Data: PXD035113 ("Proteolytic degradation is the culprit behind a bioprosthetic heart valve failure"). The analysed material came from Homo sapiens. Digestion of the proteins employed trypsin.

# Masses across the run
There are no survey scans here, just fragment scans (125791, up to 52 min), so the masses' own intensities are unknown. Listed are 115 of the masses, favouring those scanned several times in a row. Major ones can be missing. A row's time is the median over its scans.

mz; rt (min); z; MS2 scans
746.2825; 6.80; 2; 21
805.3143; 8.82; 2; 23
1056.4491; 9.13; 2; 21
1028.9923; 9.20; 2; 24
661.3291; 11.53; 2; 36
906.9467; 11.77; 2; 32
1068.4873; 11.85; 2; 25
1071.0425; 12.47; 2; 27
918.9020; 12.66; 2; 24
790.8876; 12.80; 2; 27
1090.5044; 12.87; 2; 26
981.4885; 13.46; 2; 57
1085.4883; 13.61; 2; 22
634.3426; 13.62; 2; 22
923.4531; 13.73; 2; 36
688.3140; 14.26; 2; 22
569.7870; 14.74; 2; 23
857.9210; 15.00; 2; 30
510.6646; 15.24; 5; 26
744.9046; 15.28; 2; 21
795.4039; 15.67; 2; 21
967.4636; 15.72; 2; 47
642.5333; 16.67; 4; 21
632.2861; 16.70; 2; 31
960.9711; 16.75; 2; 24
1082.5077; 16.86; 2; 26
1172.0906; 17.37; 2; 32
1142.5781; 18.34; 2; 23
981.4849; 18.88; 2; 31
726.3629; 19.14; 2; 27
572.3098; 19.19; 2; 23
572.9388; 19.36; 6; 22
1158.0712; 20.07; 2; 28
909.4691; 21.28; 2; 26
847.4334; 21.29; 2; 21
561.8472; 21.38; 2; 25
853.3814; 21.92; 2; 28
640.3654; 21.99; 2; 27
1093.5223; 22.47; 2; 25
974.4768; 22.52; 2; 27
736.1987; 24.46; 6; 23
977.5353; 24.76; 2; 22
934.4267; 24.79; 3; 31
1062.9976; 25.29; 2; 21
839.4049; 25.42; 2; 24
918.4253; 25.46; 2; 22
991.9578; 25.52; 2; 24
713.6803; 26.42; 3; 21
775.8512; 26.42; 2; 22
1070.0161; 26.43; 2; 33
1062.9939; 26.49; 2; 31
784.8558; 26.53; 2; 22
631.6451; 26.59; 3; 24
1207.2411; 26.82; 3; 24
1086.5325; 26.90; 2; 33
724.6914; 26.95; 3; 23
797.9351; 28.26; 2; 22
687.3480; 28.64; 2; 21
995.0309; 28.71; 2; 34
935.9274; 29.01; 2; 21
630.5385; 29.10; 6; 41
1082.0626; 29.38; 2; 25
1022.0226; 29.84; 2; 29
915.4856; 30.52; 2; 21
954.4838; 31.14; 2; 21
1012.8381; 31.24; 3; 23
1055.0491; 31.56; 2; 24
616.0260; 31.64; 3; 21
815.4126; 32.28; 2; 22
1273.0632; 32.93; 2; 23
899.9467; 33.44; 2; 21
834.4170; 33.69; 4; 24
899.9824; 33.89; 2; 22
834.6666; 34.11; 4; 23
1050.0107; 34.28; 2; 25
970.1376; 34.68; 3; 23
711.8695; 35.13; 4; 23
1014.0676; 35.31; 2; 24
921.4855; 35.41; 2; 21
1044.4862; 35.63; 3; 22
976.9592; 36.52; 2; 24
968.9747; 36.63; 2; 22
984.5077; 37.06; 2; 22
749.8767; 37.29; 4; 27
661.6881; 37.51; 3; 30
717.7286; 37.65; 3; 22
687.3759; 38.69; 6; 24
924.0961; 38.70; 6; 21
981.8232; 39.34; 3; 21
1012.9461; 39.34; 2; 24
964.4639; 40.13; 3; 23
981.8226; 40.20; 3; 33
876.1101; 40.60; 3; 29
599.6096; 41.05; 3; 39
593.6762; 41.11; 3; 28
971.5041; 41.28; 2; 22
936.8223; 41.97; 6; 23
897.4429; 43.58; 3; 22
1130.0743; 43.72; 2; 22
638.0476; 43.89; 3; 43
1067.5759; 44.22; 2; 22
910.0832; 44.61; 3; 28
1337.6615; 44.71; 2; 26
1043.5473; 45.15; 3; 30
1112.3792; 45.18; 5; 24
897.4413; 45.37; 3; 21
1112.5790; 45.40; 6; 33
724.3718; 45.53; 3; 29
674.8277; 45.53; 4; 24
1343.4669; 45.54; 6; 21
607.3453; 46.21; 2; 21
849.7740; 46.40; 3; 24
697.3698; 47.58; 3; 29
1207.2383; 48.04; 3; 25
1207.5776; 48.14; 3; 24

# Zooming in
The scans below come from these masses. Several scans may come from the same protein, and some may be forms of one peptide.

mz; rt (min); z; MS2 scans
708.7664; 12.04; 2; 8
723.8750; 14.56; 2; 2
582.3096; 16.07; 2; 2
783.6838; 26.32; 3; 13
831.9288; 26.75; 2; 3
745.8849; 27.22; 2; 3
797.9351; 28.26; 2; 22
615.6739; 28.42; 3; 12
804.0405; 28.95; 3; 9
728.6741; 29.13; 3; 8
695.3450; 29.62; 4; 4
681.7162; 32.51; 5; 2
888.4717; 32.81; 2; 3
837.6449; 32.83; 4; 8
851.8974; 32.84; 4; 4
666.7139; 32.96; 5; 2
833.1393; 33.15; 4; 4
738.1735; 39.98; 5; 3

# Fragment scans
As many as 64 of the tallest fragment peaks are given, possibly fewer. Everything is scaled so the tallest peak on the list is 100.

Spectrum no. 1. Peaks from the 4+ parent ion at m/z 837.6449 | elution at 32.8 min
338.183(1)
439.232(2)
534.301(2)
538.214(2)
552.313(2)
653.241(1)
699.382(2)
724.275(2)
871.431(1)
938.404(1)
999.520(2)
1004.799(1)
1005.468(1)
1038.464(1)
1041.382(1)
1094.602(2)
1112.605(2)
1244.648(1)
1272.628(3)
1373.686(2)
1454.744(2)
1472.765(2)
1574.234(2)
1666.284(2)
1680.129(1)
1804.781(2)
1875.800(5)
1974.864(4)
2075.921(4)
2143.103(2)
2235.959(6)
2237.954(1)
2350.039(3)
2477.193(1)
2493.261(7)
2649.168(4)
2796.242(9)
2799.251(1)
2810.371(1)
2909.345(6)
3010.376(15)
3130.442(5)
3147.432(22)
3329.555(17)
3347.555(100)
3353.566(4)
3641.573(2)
Ion assignments:
538.214  y(4)
653.241  y(5)
724.275  y(6)
1041.382  y(9)
1804.781  y(15)
1875.800  y(16)
938.404  y(16)++
1974.864  y(17)
2075.921  y(18)
1038.464  y(18)++
2235.959  y(19)
2649.168  y(23)
2796.242  y(24)
2909.345  y(25)
3010.376  y(26)
3147.432  y(27)
1574.234  y(27)++
338.183  b(3)
439.232  b(4)
552.313  b(5)
699.382  b(6)
871.431  b(8)
999.520  b(9)
1112.605  b(10)
1272.628  b(11)
1373.686  b(12)
1472.765  b(13)
2493.261  b(22)
2810.371  b(25)
3130.442  b(27)
534.301  b(5)-H2O
1094.602  b(10)-H2O
1454.744  b(13)-H2O
1244.648  a(11)
3347.555  p
Best candidate: SLHTLFGDKLC(cam)TVATLRETYGEMADC(cam)C(cam)AK (prob. 99%)

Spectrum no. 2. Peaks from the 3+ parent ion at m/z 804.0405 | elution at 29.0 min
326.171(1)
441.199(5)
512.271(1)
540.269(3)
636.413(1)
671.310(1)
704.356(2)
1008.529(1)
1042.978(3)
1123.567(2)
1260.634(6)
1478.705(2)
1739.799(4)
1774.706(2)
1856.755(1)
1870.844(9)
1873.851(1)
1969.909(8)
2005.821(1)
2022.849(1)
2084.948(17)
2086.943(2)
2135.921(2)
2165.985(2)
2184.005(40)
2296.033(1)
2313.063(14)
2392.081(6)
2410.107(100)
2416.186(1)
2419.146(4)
Ion assignments:
636.413  y(5)
1008.529  y(8)
1123.567  y(9)
1260.634  y(10)
704.356  y(11)++
1478.705  y(12)
1739.799  y(14)
1870.844  y(15)
1969.909  y(16)
2084.948  y(17)
1042.978  y(17)++
2184.005  y(18)
2313.063  y(19)
326.171  b(3)
441.199  b(4)
540.269  b(5)
671.310  b(6)
1774.706  b(15)
2022.849  b(17)
2135.921  b(18)
2165.985  y(18)-H2O
2296.033  y(19)-NH3
2005.821  b(17)-NH3
512.271  a(5)
2410.107  p
Best candidate: PEVDVMC(cam)TAFHDNEETFLKK (prob. 99%)

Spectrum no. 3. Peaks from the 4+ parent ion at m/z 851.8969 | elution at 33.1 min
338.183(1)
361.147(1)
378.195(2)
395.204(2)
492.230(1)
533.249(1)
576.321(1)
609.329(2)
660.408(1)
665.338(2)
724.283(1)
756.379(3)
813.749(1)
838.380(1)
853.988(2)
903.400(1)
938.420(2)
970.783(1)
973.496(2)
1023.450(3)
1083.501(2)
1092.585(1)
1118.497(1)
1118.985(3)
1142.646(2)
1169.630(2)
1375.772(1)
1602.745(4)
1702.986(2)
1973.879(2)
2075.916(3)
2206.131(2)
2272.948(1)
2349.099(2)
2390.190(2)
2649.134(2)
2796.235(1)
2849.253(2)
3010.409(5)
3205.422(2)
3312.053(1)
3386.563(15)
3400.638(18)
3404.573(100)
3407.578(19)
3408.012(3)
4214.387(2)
Ion assignments:
724.283  y(6)
938.420  y(16)++
2075.916  y(18)
1118.497  y(19)++
2649.134  y(23)
2796.235  y(24)
3010.409  y(26)
1602.745  y(27)++
395.204  b(3)
609.329  b(5)
1169.630  b(10)
665.338  b(11)++
361.147  y(3)-NH3
576.321  b(10)-H2O++
756.379  b(13)-H2O++
3404.573  p
Best candidate: SLH(cam)TLFGDKLC(cam)TVATLRETYGEMADC(cam)C(cam)AK (prob. 25%); else (cam)-SLHTLFGDKLC(cam)TVATLRETYGEMADC(cam)C(cam)AK (prob. 10%)

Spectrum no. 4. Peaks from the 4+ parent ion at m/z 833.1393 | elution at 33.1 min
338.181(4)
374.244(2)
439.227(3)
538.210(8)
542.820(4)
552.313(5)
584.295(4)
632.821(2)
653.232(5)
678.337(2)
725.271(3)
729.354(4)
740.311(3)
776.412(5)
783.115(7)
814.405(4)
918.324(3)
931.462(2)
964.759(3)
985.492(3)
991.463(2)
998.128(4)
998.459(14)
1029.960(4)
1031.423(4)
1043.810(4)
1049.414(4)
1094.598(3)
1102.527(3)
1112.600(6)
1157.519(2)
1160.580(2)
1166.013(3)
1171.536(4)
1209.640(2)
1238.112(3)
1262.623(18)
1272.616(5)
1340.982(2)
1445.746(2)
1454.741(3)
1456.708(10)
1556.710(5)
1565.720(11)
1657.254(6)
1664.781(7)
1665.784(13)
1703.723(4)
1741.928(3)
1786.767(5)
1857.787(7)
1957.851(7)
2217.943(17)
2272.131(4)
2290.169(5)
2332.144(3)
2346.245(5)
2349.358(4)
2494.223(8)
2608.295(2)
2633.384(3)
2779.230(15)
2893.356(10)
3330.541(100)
Ion assignments:
538.210  y(4)
653.232  y(5)
1703.723  y(14)
2217.943  y(19)
1166.013  y(20)++
998.128  y(26)+++
1043.810  y(27)+++
783.115  y(27)++++
338.181  b(3)
439.227  b(4)
552.313  b(5)
1112.600  b(10)
1272.616  b(11)
678.337  b(12)++
1454.741  b(13)
1238.112  b(22)++
931.462  b(25)+++
1556.710  b(27)++
1786.767  y(15)-H2O
1857.787  y(16)-H2O
1957.851  y(17)-NH3
1157.519  y(20)-NH3++
1094.598  b(10)-H2O
2272.131  b(20)-NH3
998.459  y(26)+++ isotope
Best candidate: SLHTLFGDKLC(cam)T(-h2o)VATLRETYGEMADC(cam)C(cam)AK (prob. 35%); else SLHTLFGDKLC(cam)TVAT(-h2o)LRETYGEMADC(cam)C(cam)AK (prob. 25%); else SLHTLFGDKLC(cam)TVATLRET(-h2o)YGEMADC(cam)C(cam)AK (prob. 10%); else SLHTLFGDKLC(cam)TVATLRE(-h2o)TYGEMADC(cam)C(cam)AK (prob. 5%)

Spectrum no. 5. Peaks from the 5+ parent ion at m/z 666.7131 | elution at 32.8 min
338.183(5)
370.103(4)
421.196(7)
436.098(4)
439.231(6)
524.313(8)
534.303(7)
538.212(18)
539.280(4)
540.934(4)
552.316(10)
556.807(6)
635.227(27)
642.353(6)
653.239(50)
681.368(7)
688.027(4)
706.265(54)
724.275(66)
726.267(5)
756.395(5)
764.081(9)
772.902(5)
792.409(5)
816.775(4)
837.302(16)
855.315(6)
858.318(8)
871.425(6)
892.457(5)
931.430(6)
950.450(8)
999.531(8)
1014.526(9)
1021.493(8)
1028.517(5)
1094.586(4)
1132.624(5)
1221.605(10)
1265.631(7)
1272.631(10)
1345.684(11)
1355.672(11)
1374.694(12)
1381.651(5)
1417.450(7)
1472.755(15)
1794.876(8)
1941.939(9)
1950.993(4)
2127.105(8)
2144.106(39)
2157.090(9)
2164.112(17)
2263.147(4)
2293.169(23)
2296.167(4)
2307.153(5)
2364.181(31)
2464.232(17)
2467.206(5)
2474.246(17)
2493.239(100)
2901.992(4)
Ion assignments: none
Best candidate: unassigned

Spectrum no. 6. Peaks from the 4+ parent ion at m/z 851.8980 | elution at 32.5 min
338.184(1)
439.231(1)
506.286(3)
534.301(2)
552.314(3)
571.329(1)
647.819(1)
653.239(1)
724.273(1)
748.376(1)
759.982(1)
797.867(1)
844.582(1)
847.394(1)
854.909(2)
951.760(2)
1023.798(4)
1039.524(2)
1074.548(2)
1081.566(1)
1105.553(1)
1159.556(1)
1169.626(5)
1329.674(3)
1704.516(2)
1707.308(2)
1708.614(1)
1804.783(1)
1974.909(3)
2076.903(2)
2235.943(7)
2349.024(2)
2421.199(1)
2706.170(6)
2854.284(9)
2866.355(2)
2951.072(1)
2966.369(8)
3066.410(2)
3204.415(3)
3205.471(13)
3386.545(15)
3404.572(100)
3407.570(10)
Ion assignments:
653.239  y(5)
724.273  y(6)
1804.783  y(15)
1974.909  y(17)
2235.943  y(19)
2349.024  y(20)
2706.170  y(23)
951.760  y(24)+++
2966.369  y(25)
3204.415  y(27)
338.184  b(3)
439.231  b(4)
552.314  b(5)
1169.626  b(10)
1329.674  b(11)
2421.199  b(21)
534.301  b(5)-H2O
1039.524  b(9)-NH3
847.394  p-H2O++++
3404.572  p
Best candidate: SLHTLFGDK(cam)LC(cam)TVATLRETYGEMADC(cam)C(cam)AK (prob. 25%); else SLHTLFGD(cam)KLC(cam)TVATLRETYGEMADC(cam)C(cam)AK (prob. 15%)

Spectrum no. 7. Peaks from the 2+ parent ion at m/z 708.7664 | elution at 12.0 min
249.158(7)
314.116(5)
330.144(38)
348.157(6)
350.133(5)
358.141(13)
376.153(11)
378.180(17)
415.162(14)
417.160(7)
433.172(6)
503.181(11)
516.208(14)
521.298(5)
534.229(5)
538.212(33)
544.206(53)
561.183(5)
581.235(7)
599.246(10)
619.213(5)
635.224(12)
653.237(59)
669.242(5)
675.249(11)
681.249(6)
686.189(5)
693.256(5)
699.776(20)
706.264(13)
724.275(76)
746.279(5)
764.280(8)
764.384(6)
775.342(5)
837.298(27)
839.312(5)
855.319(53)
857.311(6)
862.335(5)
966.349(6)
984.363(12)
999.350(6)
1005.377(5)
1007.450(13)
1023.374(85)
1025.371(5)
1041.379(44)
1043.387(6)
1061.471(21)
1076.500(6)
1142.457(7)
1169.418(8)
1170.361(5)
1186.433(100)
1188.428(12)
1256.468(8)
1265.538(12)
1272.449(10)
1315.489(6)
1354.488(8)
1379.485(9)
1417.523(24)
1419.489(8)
Ion assignments: none
Best candidate: unassigned

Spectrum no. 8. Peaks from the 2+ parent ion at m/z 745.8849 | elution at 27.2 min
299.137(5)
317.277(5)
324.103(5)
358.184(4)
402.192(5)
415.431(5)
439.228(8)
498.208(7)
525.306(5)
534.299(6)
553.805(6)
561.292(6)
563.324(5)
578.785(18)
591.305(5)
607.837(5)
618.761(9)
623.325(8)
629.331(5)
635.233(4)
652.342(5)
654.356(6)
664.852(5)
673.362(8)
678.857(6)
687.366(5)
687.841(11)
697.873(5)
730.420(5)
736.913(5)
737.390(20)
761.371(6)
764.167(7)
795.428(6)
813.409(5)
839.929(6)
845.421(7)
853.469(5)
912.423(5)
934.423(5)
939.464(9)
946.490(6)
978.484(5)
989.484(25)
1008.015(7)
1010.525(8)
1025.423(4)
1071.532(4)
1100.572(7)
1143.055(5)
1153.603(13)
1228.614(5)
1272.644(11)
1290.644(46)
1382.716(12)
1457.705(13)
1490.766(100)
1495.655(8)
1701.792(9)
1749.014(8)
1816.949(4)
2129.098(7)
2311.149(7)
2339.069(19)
Against scan 1, the neutral mass is about 1856.80 Da lighter. Recurring here: that scan's b(4) and b(11). Shifted by that mass: scan 1's y(24) to 939.464 (y(8) here), y(26) to 1153.603 (y(10) here), y(27) to 1290.644 (y(11) here).
Ion assignments:
939.464  y(8)
1153.603  y(10)
1290.644  y(11)
439.228  b(4)
1272.644  b(11)
534.299  b(5)-H2O
1490.766  p
Best candidate: SLHTLFGDKLC(cam)TV (prob. 65%)

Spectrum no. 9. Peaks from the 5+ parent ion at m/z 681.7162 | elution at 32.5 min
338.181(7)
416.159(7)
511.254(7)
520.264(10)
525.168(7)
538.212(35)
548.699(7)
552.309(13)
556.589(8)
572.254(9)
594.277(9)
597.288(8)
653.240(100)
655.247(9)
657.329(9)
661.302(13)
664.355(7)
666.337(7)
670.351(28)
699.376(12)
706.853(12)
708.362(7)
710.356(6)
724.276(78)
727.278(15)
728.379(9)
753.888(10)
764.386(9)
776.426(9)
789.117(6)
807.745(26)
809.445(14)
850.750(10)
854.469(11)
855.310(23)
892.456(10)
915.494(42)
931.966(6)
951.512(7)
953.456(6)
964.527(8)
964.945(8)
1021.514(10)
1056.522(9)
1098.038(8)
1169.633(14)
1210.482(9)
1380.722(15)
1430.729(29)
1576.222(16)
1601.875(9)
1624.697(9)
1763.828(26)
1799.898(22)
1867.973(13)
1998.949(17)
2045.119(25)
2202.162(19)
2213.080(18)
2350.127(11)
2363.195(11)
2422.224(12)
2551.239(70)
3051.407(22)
Ion assignments:
538.212  y(4)
653.240  y(5)
724.276  y(6)
855.310  y(7)
338.181  b(3)
552.309  b(5)
699.376  b(6)
1169.633  b(10)
1430.729  b(12)
807.745  b(21)+++
850.750  b(22)+++
520.264  b(9)-NH3++
706.853  b(12)-H2O++
Best candidate: SLHTLFGDK(cam)LC(cam)TVATLRETYGEMADC(cam)C(cam)AK (prob. 20%); else SLHTLFGD(cam)KLC(cam)TVATLRETYGEMADC(cam)C(cam)AK (prob. 15%)

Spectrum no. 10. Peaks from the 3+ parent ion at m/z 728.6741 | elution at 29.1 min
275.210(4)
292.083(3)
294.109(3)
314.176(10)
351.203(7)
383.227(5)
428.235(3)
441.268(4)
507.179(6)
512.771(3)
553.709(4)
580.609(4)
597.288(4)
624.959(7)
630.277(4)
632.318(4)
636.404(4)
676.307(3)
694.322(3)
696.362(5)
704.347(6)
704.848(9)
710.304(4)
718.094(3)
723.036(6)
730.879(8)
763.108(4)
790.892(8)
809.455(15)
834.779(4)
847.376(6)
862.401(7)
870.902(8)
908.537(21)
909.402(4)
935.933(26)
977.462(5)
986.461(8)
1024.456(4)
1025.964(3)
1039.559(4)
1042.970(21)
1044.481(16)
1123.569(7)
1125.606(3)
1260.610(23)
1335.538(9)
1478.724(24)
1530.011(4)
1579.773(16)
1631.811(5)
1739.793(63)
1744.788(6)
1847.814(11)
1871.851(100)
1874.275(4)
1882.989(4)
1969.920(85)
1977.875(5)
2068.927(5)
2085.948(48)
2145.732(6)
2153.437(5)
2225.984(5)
Against scan 2, this peptide measures about 226.10 Da lighter. The peaks in common include that scan's y(5), y(9), y(10), y(11)++, y(12), y(14), y(16) and y(17)++. Moved by the same mass: scan 2's b(5) to 314.176 (b(3) here).
Ion assignments:
275.210  y(2)
636.404  y(5)
383.227  y(6)++
1123.569  y(9)
1260.610  y(10)
704.347  y(11)++
1478.724  y(12)
1579.773  y(13)
1739.793  y(14)
935.933  y(15)++
1969.920  y(16)
1042.970  y(17)++
314.176  b(3)
704.848  y(11)++ isotope
Best candidate: VDVMC(cam)TAFHDNEETFLKK (prob. 99%)

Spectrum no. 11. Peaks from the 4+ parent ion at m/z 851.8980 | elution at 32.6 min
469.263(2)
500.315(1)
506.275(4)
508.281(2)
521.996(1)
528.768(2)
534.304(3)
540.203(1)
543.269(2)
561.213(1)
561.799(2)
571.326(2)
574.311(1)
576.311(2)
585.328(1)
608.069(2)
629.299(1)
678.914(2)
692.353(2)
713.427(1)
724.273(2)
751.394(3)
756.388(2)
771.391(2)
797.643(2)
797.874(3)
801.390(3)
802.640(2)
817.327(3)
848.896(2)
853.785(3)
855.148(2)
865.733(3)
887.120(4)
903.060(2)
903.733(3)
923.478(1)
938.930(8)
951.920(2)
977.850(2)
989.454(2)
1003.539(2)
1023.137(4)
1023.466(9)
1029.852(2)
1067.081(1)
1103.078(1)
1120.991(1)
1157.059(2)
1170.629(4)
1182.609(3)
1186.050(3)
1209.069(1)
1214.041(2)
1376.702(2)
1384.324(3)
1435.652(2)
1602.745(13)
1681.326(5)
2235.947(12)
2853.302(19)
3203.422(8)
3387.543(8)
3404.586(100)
Ion assignments:
724.273  y(6)
2235.947  y(19)
2853.302  y(24)
989.454  y(25)+++
1023.137  y(26)+++
1602.745  y(27)++
528.768  b(9)++
585.328  b(10)++
1182.609  b(20)++
1376.702  b(24)++
534.304  b(5)-H2O
576.311  b(10)-H2O++
756.388  b(13)-H2O++
3404.586  p
1023.466  y(26)+++ isotope
Best candidate: SLHTLFGDK(cam)LC(cam)TVATLRETYGEMADC(cam)C(cam)AK (prob. 20%); else SLHTLFGD(cam)KLC(cam)TVATLRETYGEMADC(cam)C(cam)AK (prob. 10%)

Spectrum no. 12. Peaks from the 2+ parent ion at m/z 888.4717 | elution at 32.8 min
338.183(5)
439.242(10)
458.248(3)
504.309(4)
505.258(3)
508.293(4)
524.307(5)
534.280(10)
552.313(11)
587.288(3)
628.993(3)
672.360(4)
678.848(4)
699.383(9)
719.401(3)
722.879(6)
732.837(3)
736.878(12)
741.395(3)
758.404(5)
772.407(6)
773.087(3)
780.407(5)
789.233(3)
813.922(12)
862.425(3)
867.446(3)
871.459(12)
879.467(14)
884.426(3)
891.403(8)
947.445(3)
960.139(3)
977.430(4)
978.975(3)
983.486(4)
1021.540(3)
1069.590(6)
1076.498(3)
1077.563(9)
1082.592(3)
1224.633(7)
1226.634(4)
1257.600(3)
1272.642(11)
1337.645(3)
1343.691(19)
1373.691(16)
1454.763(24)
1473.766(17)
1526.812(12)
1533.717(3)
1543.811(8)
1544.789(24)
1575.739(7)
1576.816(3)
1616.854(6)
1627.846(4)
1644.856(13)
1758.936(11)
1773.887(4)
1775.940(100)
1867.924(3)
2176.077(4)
Compared with scan 1, this peptide measures about 1571.62 Da lighter. The peaks in common include scan 1's b(3), b(5), b(6), b(11) and b(12). Moved by the same mass: that scan's y(18) to 504.309 (y(5) here), y(23) to 1077.563 (y(10) here), y(24) to 1224.633 (y(11) here).
Ion assignments:
504.309  y(5)
1077.563  y(10)
1224.633  y(11)
338.183  b(3)
552.313  b(5)
699.383  b(6)
1272.642  b(11)
1373.691  b(12)
736.878  b(13)++
1543.811  b(14)
772.407  b(14)++
1644.856  b(15)
678.848  b(12)-NH3++
1454.763  b(13)-H2O
813.922  b(15)-H2O++
1616.854  a(15)
879.467  p-H2O++
1775.940  p
Best candidate: SLHTLFGDKLC(cam)TVATL (prob. 99%)

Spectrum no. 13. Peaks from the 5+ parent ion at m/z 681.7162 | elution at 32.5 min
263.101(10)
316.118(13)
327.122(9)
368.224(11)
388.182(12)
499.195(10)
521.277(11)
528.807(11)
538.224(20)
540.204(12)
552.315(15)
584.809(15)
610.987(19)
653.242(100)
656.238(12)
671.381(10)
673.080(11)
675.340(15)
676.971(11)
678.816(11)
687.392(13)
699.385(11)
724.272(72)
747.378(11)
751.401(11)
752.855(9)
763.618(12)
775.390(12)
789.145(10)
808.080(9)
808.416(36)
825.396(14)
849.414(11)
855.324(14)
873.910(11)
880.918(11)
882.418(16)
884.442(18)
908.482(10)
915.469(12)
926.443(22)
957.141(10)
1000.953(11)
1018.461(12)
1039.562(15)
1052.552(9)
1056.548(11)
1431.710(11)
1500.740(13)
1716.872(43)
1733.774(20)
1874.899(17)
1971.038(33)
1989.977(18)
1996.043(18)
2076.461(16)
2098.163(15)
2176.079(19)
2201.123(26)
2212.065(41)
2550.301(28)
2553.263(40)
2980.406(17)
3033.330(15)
Ion assignments:
653.242  y(5)
327.122  y(5)++
724.272  y(6)
855.324  y(7)
552.315  b(5)
699.385  b(6)
1056.548  b(9)
1971.038  b(17)
2201.123  b(19)
2550.301  b(22)
Best candidate: SLHTLFGDK(cam)LC(cam)TVATLRETYGEMADC(cam)C(cam)AK (prob. 25%); else SLHTLFGD(cam)KLC(cam)TVATLRETYGEMADC(cam)C(cam)AK (prob. 15%)

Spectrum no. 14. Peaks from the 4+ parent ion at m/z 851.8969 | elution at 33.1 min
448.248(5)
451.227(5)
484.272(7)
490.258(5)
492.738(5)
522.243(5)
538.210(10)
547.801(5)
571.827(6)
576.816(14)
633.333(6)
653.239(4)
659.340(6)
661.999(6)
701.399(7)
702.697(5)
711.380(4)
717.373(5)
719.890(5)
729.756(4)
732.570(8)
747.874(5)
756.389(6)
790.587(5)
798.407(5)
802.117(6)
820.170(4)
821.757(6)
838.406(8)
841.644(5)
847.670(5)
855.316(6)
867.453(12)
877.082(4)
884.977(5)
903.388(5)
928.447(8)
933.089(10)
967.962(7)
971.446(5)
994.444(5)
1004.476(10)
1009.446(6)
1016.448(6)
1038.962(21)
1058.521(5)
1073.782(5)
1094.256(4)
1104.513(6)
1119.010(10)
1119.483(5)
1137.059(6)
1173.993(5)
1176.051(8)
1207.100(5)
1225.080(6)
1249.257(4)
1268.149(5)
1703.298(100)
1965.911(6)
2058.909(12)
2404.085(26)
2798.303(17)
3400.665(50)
Ion assignments: none
Best candidate: unassigned

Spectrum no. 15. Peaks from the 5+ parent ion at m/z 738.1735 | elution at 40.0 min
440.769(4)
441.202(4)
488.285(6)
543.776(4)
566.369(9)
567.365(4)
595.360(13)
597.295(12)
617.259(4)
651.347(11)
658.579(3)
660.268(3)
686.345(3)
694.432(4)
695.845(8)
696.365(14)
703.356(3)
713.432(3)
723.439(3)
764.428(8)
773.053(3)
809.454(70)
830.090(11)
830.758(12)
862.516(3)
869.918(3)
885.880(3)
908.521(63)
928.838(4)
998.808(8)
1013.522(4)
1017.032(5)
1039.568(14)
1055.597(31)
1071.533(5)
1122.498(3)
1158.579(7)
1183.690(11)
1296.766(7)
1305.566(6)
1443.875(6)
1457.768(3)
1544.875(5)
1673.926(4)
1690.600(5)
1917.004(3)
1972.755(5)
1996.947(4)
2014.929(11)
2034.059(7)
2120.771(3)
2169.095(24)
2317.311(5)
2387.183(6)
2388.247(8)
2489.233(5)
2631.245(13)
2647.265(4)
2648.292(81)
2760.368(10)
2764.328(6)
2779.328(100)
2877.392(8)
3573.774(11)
Ion assignments:
488.285  y(4)
651.347  y(5)
764.428  y(6)
1055.597  y(8)
1183.690  y(9)
1296.766  y(10)
1544.875  y(12)
1673.926  y(13)
1917.004  y(15)
2169.095  y(17)
1158.579  y(18)++
2387.183  y(19)
830.090  y(20)+++
2648.292  y(21)
2779.328  y(22)
3573.774  y(29)
595.360  b(5)
694.432  b(6)
809.454  b(7)
908.521  b(8)
1039.568  b(9)
686.345  b(12)++
1122.498  b(19)++
2760.368  b(23)
2631.245  y(21)-NH3
567.365  a(5)
441.202  internal PEVD
Best candidate: LVRPEVDVMC(cam)TAFHDNEETFLKKYLYEIAR (prob. 99%)

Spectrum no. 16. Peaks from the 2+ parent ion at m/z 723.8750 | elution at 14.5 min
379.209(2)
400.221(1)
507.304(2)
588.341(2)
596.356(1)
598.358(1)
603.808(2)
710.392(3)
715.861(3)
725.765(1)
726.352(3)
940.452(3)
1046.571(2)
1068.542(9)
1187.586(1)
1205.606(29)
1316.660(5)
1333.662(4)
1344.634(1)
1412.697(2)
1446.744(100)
Ion assignments:
596.356  y(5)
710.392  y(6)
940.452  y(8)
1068.542  y(9)
1205.606  y(10)
1333.662  y(11)
379.209  b(3)
507.304  b(4)
1187.586  y(10)-H2O
1446.744  p
Best candidate: LQHKDDNPNLPR (prob. 99%)

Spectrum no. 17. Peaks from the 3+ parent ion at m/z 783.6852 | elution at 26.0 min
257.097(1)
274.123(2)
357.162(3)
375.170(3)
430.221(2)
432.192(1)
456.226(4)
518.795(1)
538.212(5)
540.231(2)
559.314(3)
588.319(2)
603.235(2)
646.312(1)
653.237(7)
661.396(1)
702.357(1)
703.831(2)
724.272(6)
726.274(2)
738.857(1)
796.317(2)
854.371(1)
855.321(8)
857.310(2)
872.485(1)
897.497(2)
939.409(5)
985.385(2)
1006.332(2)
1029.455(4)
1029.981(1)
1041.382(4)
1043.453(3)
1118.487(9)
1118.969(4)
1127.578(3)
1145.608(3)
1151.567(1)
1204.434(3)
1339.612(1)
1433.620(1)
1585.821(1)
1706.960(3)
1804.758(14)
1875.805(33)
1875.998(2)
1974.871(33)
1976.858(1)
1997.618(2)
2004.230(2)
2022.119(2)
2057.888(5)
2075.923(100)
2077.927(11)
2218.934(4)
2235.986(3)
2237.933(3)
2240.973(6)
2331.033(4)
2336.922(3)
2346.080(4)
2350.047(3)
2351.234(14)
Compared with scan 1, the neutral mass is about 998.52 Da lighter. The peaks in common include scan 1's y(5), y(6), y(9), y(15), y(16), y(17), y(18) and y(19). Shifted by that mass: scan 1's b(12) to 375.170 (b(3) here).
Ion assignments:
538.212  y(4)
653.237  y(5)
724.272  y(6)
855.321  y(7)
1041.382  y(9)
1204.434  y(10)
1804.758  y(15)
1875.805  y(16)
1974.871  y(17)
2075.923  y(18)
2235.986  y(19)
1118.487  y(19)++
274.123  b(2)
375.170  b(3)
646.312  b(6)
1145.608  b(10)
2057.888  y(18)-H2O
1029.455  y(18)-H2O++
2218.934  y(19)-NH3
357.162  b(3)-H2O
456.226  b(4)-H2O
897.497  b(8)-H2O
1127.578  b(10)-H2O
738.857  b(13)-H2O++
432.192  internal C(cam)TVA
Best candidate: LC(cam)TVATLRETYGEMADC(cam)C(cam)AK (prob. 99%)

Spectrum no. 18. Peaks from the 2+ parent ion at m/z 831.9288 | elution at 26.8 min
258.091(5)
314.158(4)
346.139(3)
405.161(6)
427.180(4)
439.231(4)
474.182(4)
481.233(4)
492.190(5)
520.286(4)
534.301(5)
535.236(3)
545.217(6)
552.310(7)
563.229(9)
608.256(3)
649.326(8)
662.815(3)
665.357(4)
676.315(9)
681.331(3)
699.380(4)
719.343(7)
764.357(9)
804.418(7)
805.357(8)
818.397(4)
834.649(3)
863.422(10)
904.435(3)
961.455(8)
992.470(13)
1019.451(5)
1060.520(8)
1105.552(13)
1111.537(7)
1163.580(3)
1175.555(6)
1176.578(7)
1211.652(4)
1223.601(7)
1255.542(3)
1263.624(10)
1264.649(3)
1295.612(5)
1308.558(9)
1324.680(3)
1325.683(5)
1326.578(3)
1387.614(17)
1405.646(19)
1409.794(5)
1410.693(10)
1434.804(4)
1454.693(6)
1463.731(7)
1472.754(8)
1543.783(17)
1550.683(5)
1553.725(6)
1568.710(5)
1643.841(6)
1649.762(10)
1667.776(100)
Against scan 12, the neutral mass is about 113.09 Da lighter. The peaks in common include that scan's b(5), b(6) and b(14). Shifted by that mass: that scan's y(11) to 1111.537 (y(10) here).
Ion assignments:
1111.537  y(10)
1325.683  y(12)
439.231  b(4)
552.310  b(5)
699.380  b(6)
1472.754  b(13)
1543.783  b(14)
534.301  b(5)-H2O
Best candidate: SLHTLFGDKLC(cam)TVAT (prob. 80%)

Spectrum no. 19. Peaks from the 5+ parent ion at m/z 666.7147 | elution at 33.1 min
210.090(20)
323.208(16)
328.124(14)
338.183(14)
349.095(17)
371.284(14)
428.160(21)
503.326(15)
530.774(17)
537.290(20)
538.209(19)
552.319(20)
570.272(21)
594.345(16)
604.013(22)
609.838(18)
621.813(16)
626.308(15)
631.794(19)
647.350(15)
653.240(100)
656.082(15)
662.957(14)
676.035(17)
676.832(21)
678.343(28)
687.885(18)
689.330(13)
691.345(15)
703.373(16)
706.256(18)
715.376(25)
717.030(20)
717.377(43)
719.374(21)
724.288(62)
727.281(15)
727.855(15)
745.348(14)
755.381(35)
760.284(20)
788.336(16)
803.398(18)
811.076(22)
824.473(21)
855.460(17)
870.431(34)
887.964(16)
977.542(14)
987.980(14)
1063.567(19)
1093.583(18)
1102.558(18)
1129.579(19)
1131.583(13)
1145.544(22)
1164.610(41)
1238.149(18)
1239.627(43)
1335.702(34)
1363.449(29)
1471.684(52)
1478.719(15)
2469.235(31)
Ion assignments:
538.209  y(4)
653.240  y(5)
724.288  y(6)
428.160  y(7)++
338.183  b(3)
552.319  b(5)
678.343  b(12)++
1063.567  b(19)++
706.256  y(6)-H2O
719.374  b(13)-NH3++
1164.610  b(21)-H2O++
Best candidate: SLHTLFGDKLC(cam)T(-h2o)VATLRETYGEMADC(cam)C(cam)AK (prob. 20%); else SLHTLFGD(-h2o)KLC(cam)TVATLRETYGEMADC(cam)C(cam)AK (prob. 10%)

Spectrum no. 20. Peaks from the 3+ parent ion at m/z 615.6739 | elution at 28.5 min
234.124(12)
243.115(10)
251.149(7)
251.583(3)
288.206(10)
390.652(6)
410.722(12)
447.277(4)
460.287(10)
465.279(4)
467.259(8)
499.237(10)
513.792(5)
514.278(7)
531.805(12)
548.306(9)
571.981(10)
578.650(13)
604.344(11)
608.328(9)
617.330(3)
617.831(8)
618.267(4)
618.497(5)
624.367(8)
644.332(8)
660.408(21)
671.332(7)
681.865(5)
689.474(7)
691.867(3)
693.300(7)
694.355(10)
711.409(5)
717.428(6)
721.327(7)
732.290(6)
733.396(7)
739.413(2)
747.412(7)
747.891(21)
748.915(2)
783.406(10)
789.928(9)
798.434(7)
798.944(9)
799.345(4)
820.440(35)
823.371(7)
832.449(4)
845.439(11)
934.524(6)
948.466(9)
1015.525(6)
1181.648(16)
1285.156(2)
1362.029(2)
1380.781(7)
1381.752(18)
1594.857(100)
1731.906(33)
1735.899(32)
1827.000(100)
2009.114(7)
Ion assignments:
288.206  y(2)
460.287  y(4)
660.408  y(6)
820.440  y(7)
410.722  y(7)++
467.259  y(8)++
617.330  y(11)++
747.412  y(13)++
1594.857  y(14)
1731.906  y(15)
251.149  b(2)
465.279  b(4)
608.328  y(11)-H2O++
681.865  y(12)-H2O++
447.277  b(4)-H2O
Best candidate: LHTLFGDKLC(cam)TVATLR (prob. 99%)

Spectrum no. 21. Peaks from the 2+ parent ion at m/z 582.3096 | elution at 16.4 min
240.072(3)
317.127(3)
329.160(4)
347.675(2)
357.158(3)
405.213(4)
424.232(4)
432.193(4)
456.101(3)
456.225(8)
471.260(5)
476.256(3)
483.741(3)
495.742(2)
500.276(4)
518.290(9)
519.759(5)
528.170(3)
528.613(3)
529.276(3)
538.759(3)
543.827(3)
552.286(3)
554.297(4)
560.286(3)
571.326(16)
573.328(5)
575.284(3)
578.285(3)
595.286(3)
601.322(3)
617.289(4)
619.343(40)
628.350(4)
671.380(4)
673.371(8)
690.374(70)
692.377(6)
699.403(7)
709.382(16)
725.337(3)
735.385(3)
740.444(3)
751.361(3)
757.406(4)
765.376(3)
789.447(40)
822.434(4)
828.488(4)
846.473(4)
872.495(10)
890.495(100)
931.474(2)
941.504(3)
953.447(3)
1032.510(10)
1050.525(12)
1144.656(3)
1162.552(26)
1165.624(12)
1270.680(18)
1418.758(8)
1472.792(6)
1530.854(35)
Compared with scan 17, the neutral mass is about 1185.43 Da lighter. Moved by the same mass: scan 17's y(15) to 619.343 (y(5) here), y(16) to 690.374 (y(6) here), y(17) to 789.447 (y(7) here), y(18) to 890.495 (y(8) here).
Ion assignments:
405.213  y(3)
518.290  y(4)
619.343  y(5)
690.374  y(6)
789.447  y(7)
890.495  y(8)
1050.525  y(9)
500.276  y(4)-H2O
601.322  y(5)-H2O
872.495  y(8)-H2O
1032.510  y(9)-H2O
357.158  b(3)-H2O
456.225  b(4)-H2O
432.193  internal C(cam)TVA
Best candidate: LC(cam)TVATLRET (prob. 99%)

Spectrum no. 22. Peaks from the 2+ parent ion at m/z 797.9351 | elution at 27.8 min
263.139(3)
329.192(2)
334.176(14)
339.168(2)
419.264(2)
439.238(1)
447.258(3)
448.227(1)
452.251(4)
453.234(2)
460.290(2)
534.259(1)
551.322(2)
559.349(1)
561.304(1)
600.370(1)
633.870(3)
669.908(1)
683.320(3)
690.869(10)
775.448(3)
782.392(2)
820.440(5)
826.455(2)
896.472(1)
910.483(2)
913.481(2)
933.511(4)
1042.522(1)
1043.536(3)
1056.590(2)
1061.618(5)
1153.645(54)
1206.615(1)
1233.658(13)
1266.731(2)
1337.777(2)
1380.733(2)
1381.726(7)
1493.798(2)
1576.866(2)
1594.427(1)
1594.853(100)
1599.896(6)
Ion assignments:
460.290  y(4)
559.349  y(5)
820.440  y(7)
933.511  y(8)
1061.618  y(9)
1233.658  y(11)
1380.733  y(12)
690.869  y(12)++
1493.798  y(13)
534.259  b(5)
775.448  b(7)
1206.615  b(11)
Best candidate: TLFGDKLC(cam)TVATLR (prob. 99%)

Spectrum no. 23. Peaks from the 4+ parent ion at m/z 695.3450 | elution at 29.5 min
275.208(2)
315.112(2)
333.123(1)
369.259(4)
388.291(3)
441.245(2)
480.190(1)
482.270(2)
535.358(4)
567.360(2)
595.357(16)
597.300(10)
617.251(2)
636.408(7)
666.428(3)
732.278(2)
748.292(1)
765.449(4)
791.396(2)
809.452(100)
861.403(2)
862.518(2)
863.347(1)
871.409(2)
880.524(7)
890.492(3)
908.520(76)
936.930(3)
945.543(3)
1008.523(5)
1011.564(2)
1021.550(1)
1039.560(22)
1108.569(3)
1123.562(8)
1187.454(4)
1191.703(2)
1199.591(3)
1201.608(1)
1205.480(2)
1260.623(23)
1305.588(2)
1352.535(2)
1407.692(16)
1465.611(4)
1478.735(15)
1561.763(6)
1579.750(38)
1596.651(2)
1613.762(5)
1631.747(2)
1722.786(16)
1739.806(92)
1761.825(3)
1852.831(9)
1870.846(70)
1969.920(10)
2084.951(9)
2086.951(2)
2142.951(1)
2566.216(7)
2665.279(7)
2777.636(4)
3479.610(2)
Relative to scan 2, the neutral mass is about 368.25 Da heavier. Shared peaks include scan 2's y(5), y(9), y(10), y(12), y(14), y(15), y(16) and y(17). Moved by the same mass: scan 2's b(4) to 809.452 (b(7) here), b(5) to 908.520 (b(8) here), b(6) to 1039.560 (b(9) here), b(15) to 2142.951 (b(18) here).
Ion assignments:
275.208  y(2)
388.291  y(3)
535.358  y(4)
636.408  y(5)
765.449  y(6)
1123.562  y(9)
1260.623  y(10)
1407.692  y(11)
1478.735  y(12)
1739.806  y(14)
1870.846  y(15)
1969.920  y(16)
2084.951  y(17)
2566.216  y(21)
2665.279  y(22)
369.259  b(3)
595.357  b(5)
809.452  b(7)
908.520  b(8)
1039.560  b(9)
1199.591  b(10)
2142.951  b(18)
1561.763  y(13)-H2O
1722.786  y(14)-NH3
861.403  y(14)-H2O++
1852.831  y(15)-H2O
1021.550  b(9)-H2O
567.360  a(5)
880.524  a(8)
1011.564  a(9)
315.112  internal C(cam)TA-H2O
333.123  internal C(cam)TA
480.190  internal C(cam)TAF
482.270  internal VRPE
Best candidate: LVRPEVDVMC(cam)TAFHDNEETFLKK (prob. 99%)

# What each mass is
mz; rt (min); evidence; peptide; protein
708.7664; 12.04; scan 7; unknown; -
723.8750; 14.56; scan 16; LQHKDDNPNLPR; ALB
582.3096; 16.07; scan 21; LC(cam)TVATLRET; ALB
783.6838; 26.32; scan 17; LC(cam)TVATLRETYGEMADC(cam)C(cam)AK; ALB
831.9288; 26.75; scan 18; SLHTLFGDKLC(cam)TVAT (uncertain); ALB, if the peptide is right
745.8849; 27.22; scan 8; SLHTLFGDKLC(cam)TV (uncertain); ALB, if the peptide is right
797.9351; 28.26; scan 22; TLFGDKLC(cam)TVATLR; ALB
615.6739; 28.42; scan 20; LHTLFGDKLC(cam)TVATLR; ALB
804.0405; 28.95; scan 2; PEVDVMC(cam)TAFHDNEETFLKK; ALB
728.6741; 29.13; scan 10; VDVMC(cam)TAFHDNEETFLKK; ALB
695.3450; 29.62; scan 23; LVRPEVDVMC(cam)TAFHDNEETFLKK; ALB
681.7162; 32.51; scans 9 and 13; SLHTLFGDK(cam)LC(cam)TVATLRETYGEMADC(cam)C(cam)AK (only a guess); ALB, if the peptide is right
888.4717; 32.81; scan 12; SLHTLFGDKLC(cam)TVATL; ALB
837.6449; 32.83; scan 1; SLHTLFGDKLC(cam)TVATLRETYGEMADC(cam)C(cam)AK; ALB
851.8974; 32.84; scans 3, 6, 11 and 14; SLH(cam)TLFGDKLC(cam)TVATLRETYGEMADC(cam)C(cam)AK (only a guess); ALB, if the peptide is right
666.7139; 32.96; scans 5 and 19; SLHTLFGDKLC(cam)T(-h2o)VATLRETYGEMADC(cam)C(cam)AK (only a guess); ALB, if the peptide is right
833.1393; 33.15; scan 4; SLHTLFGDKLC(cam)T(-h2o)VATLRETYGEMADC(cam)C(cam)AK (only a guess); ALB, if the peptide is right
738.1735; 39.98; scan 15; LVRPEVDVMC(cam)TAFHDNEETFLKKYLYEIAR; ALB

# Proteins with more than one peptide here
- Scans 1, 2, 10, 12, 15, 16, 17, 20, 21, 22 and 23: 11 peptides of Albumin (ALB, P02768). These scans cover residues 89-117 and 127-168 of its 609 residues. Scans 3, 4, 6, 8, 9, 11, 13, 18 and 19 may belong here too.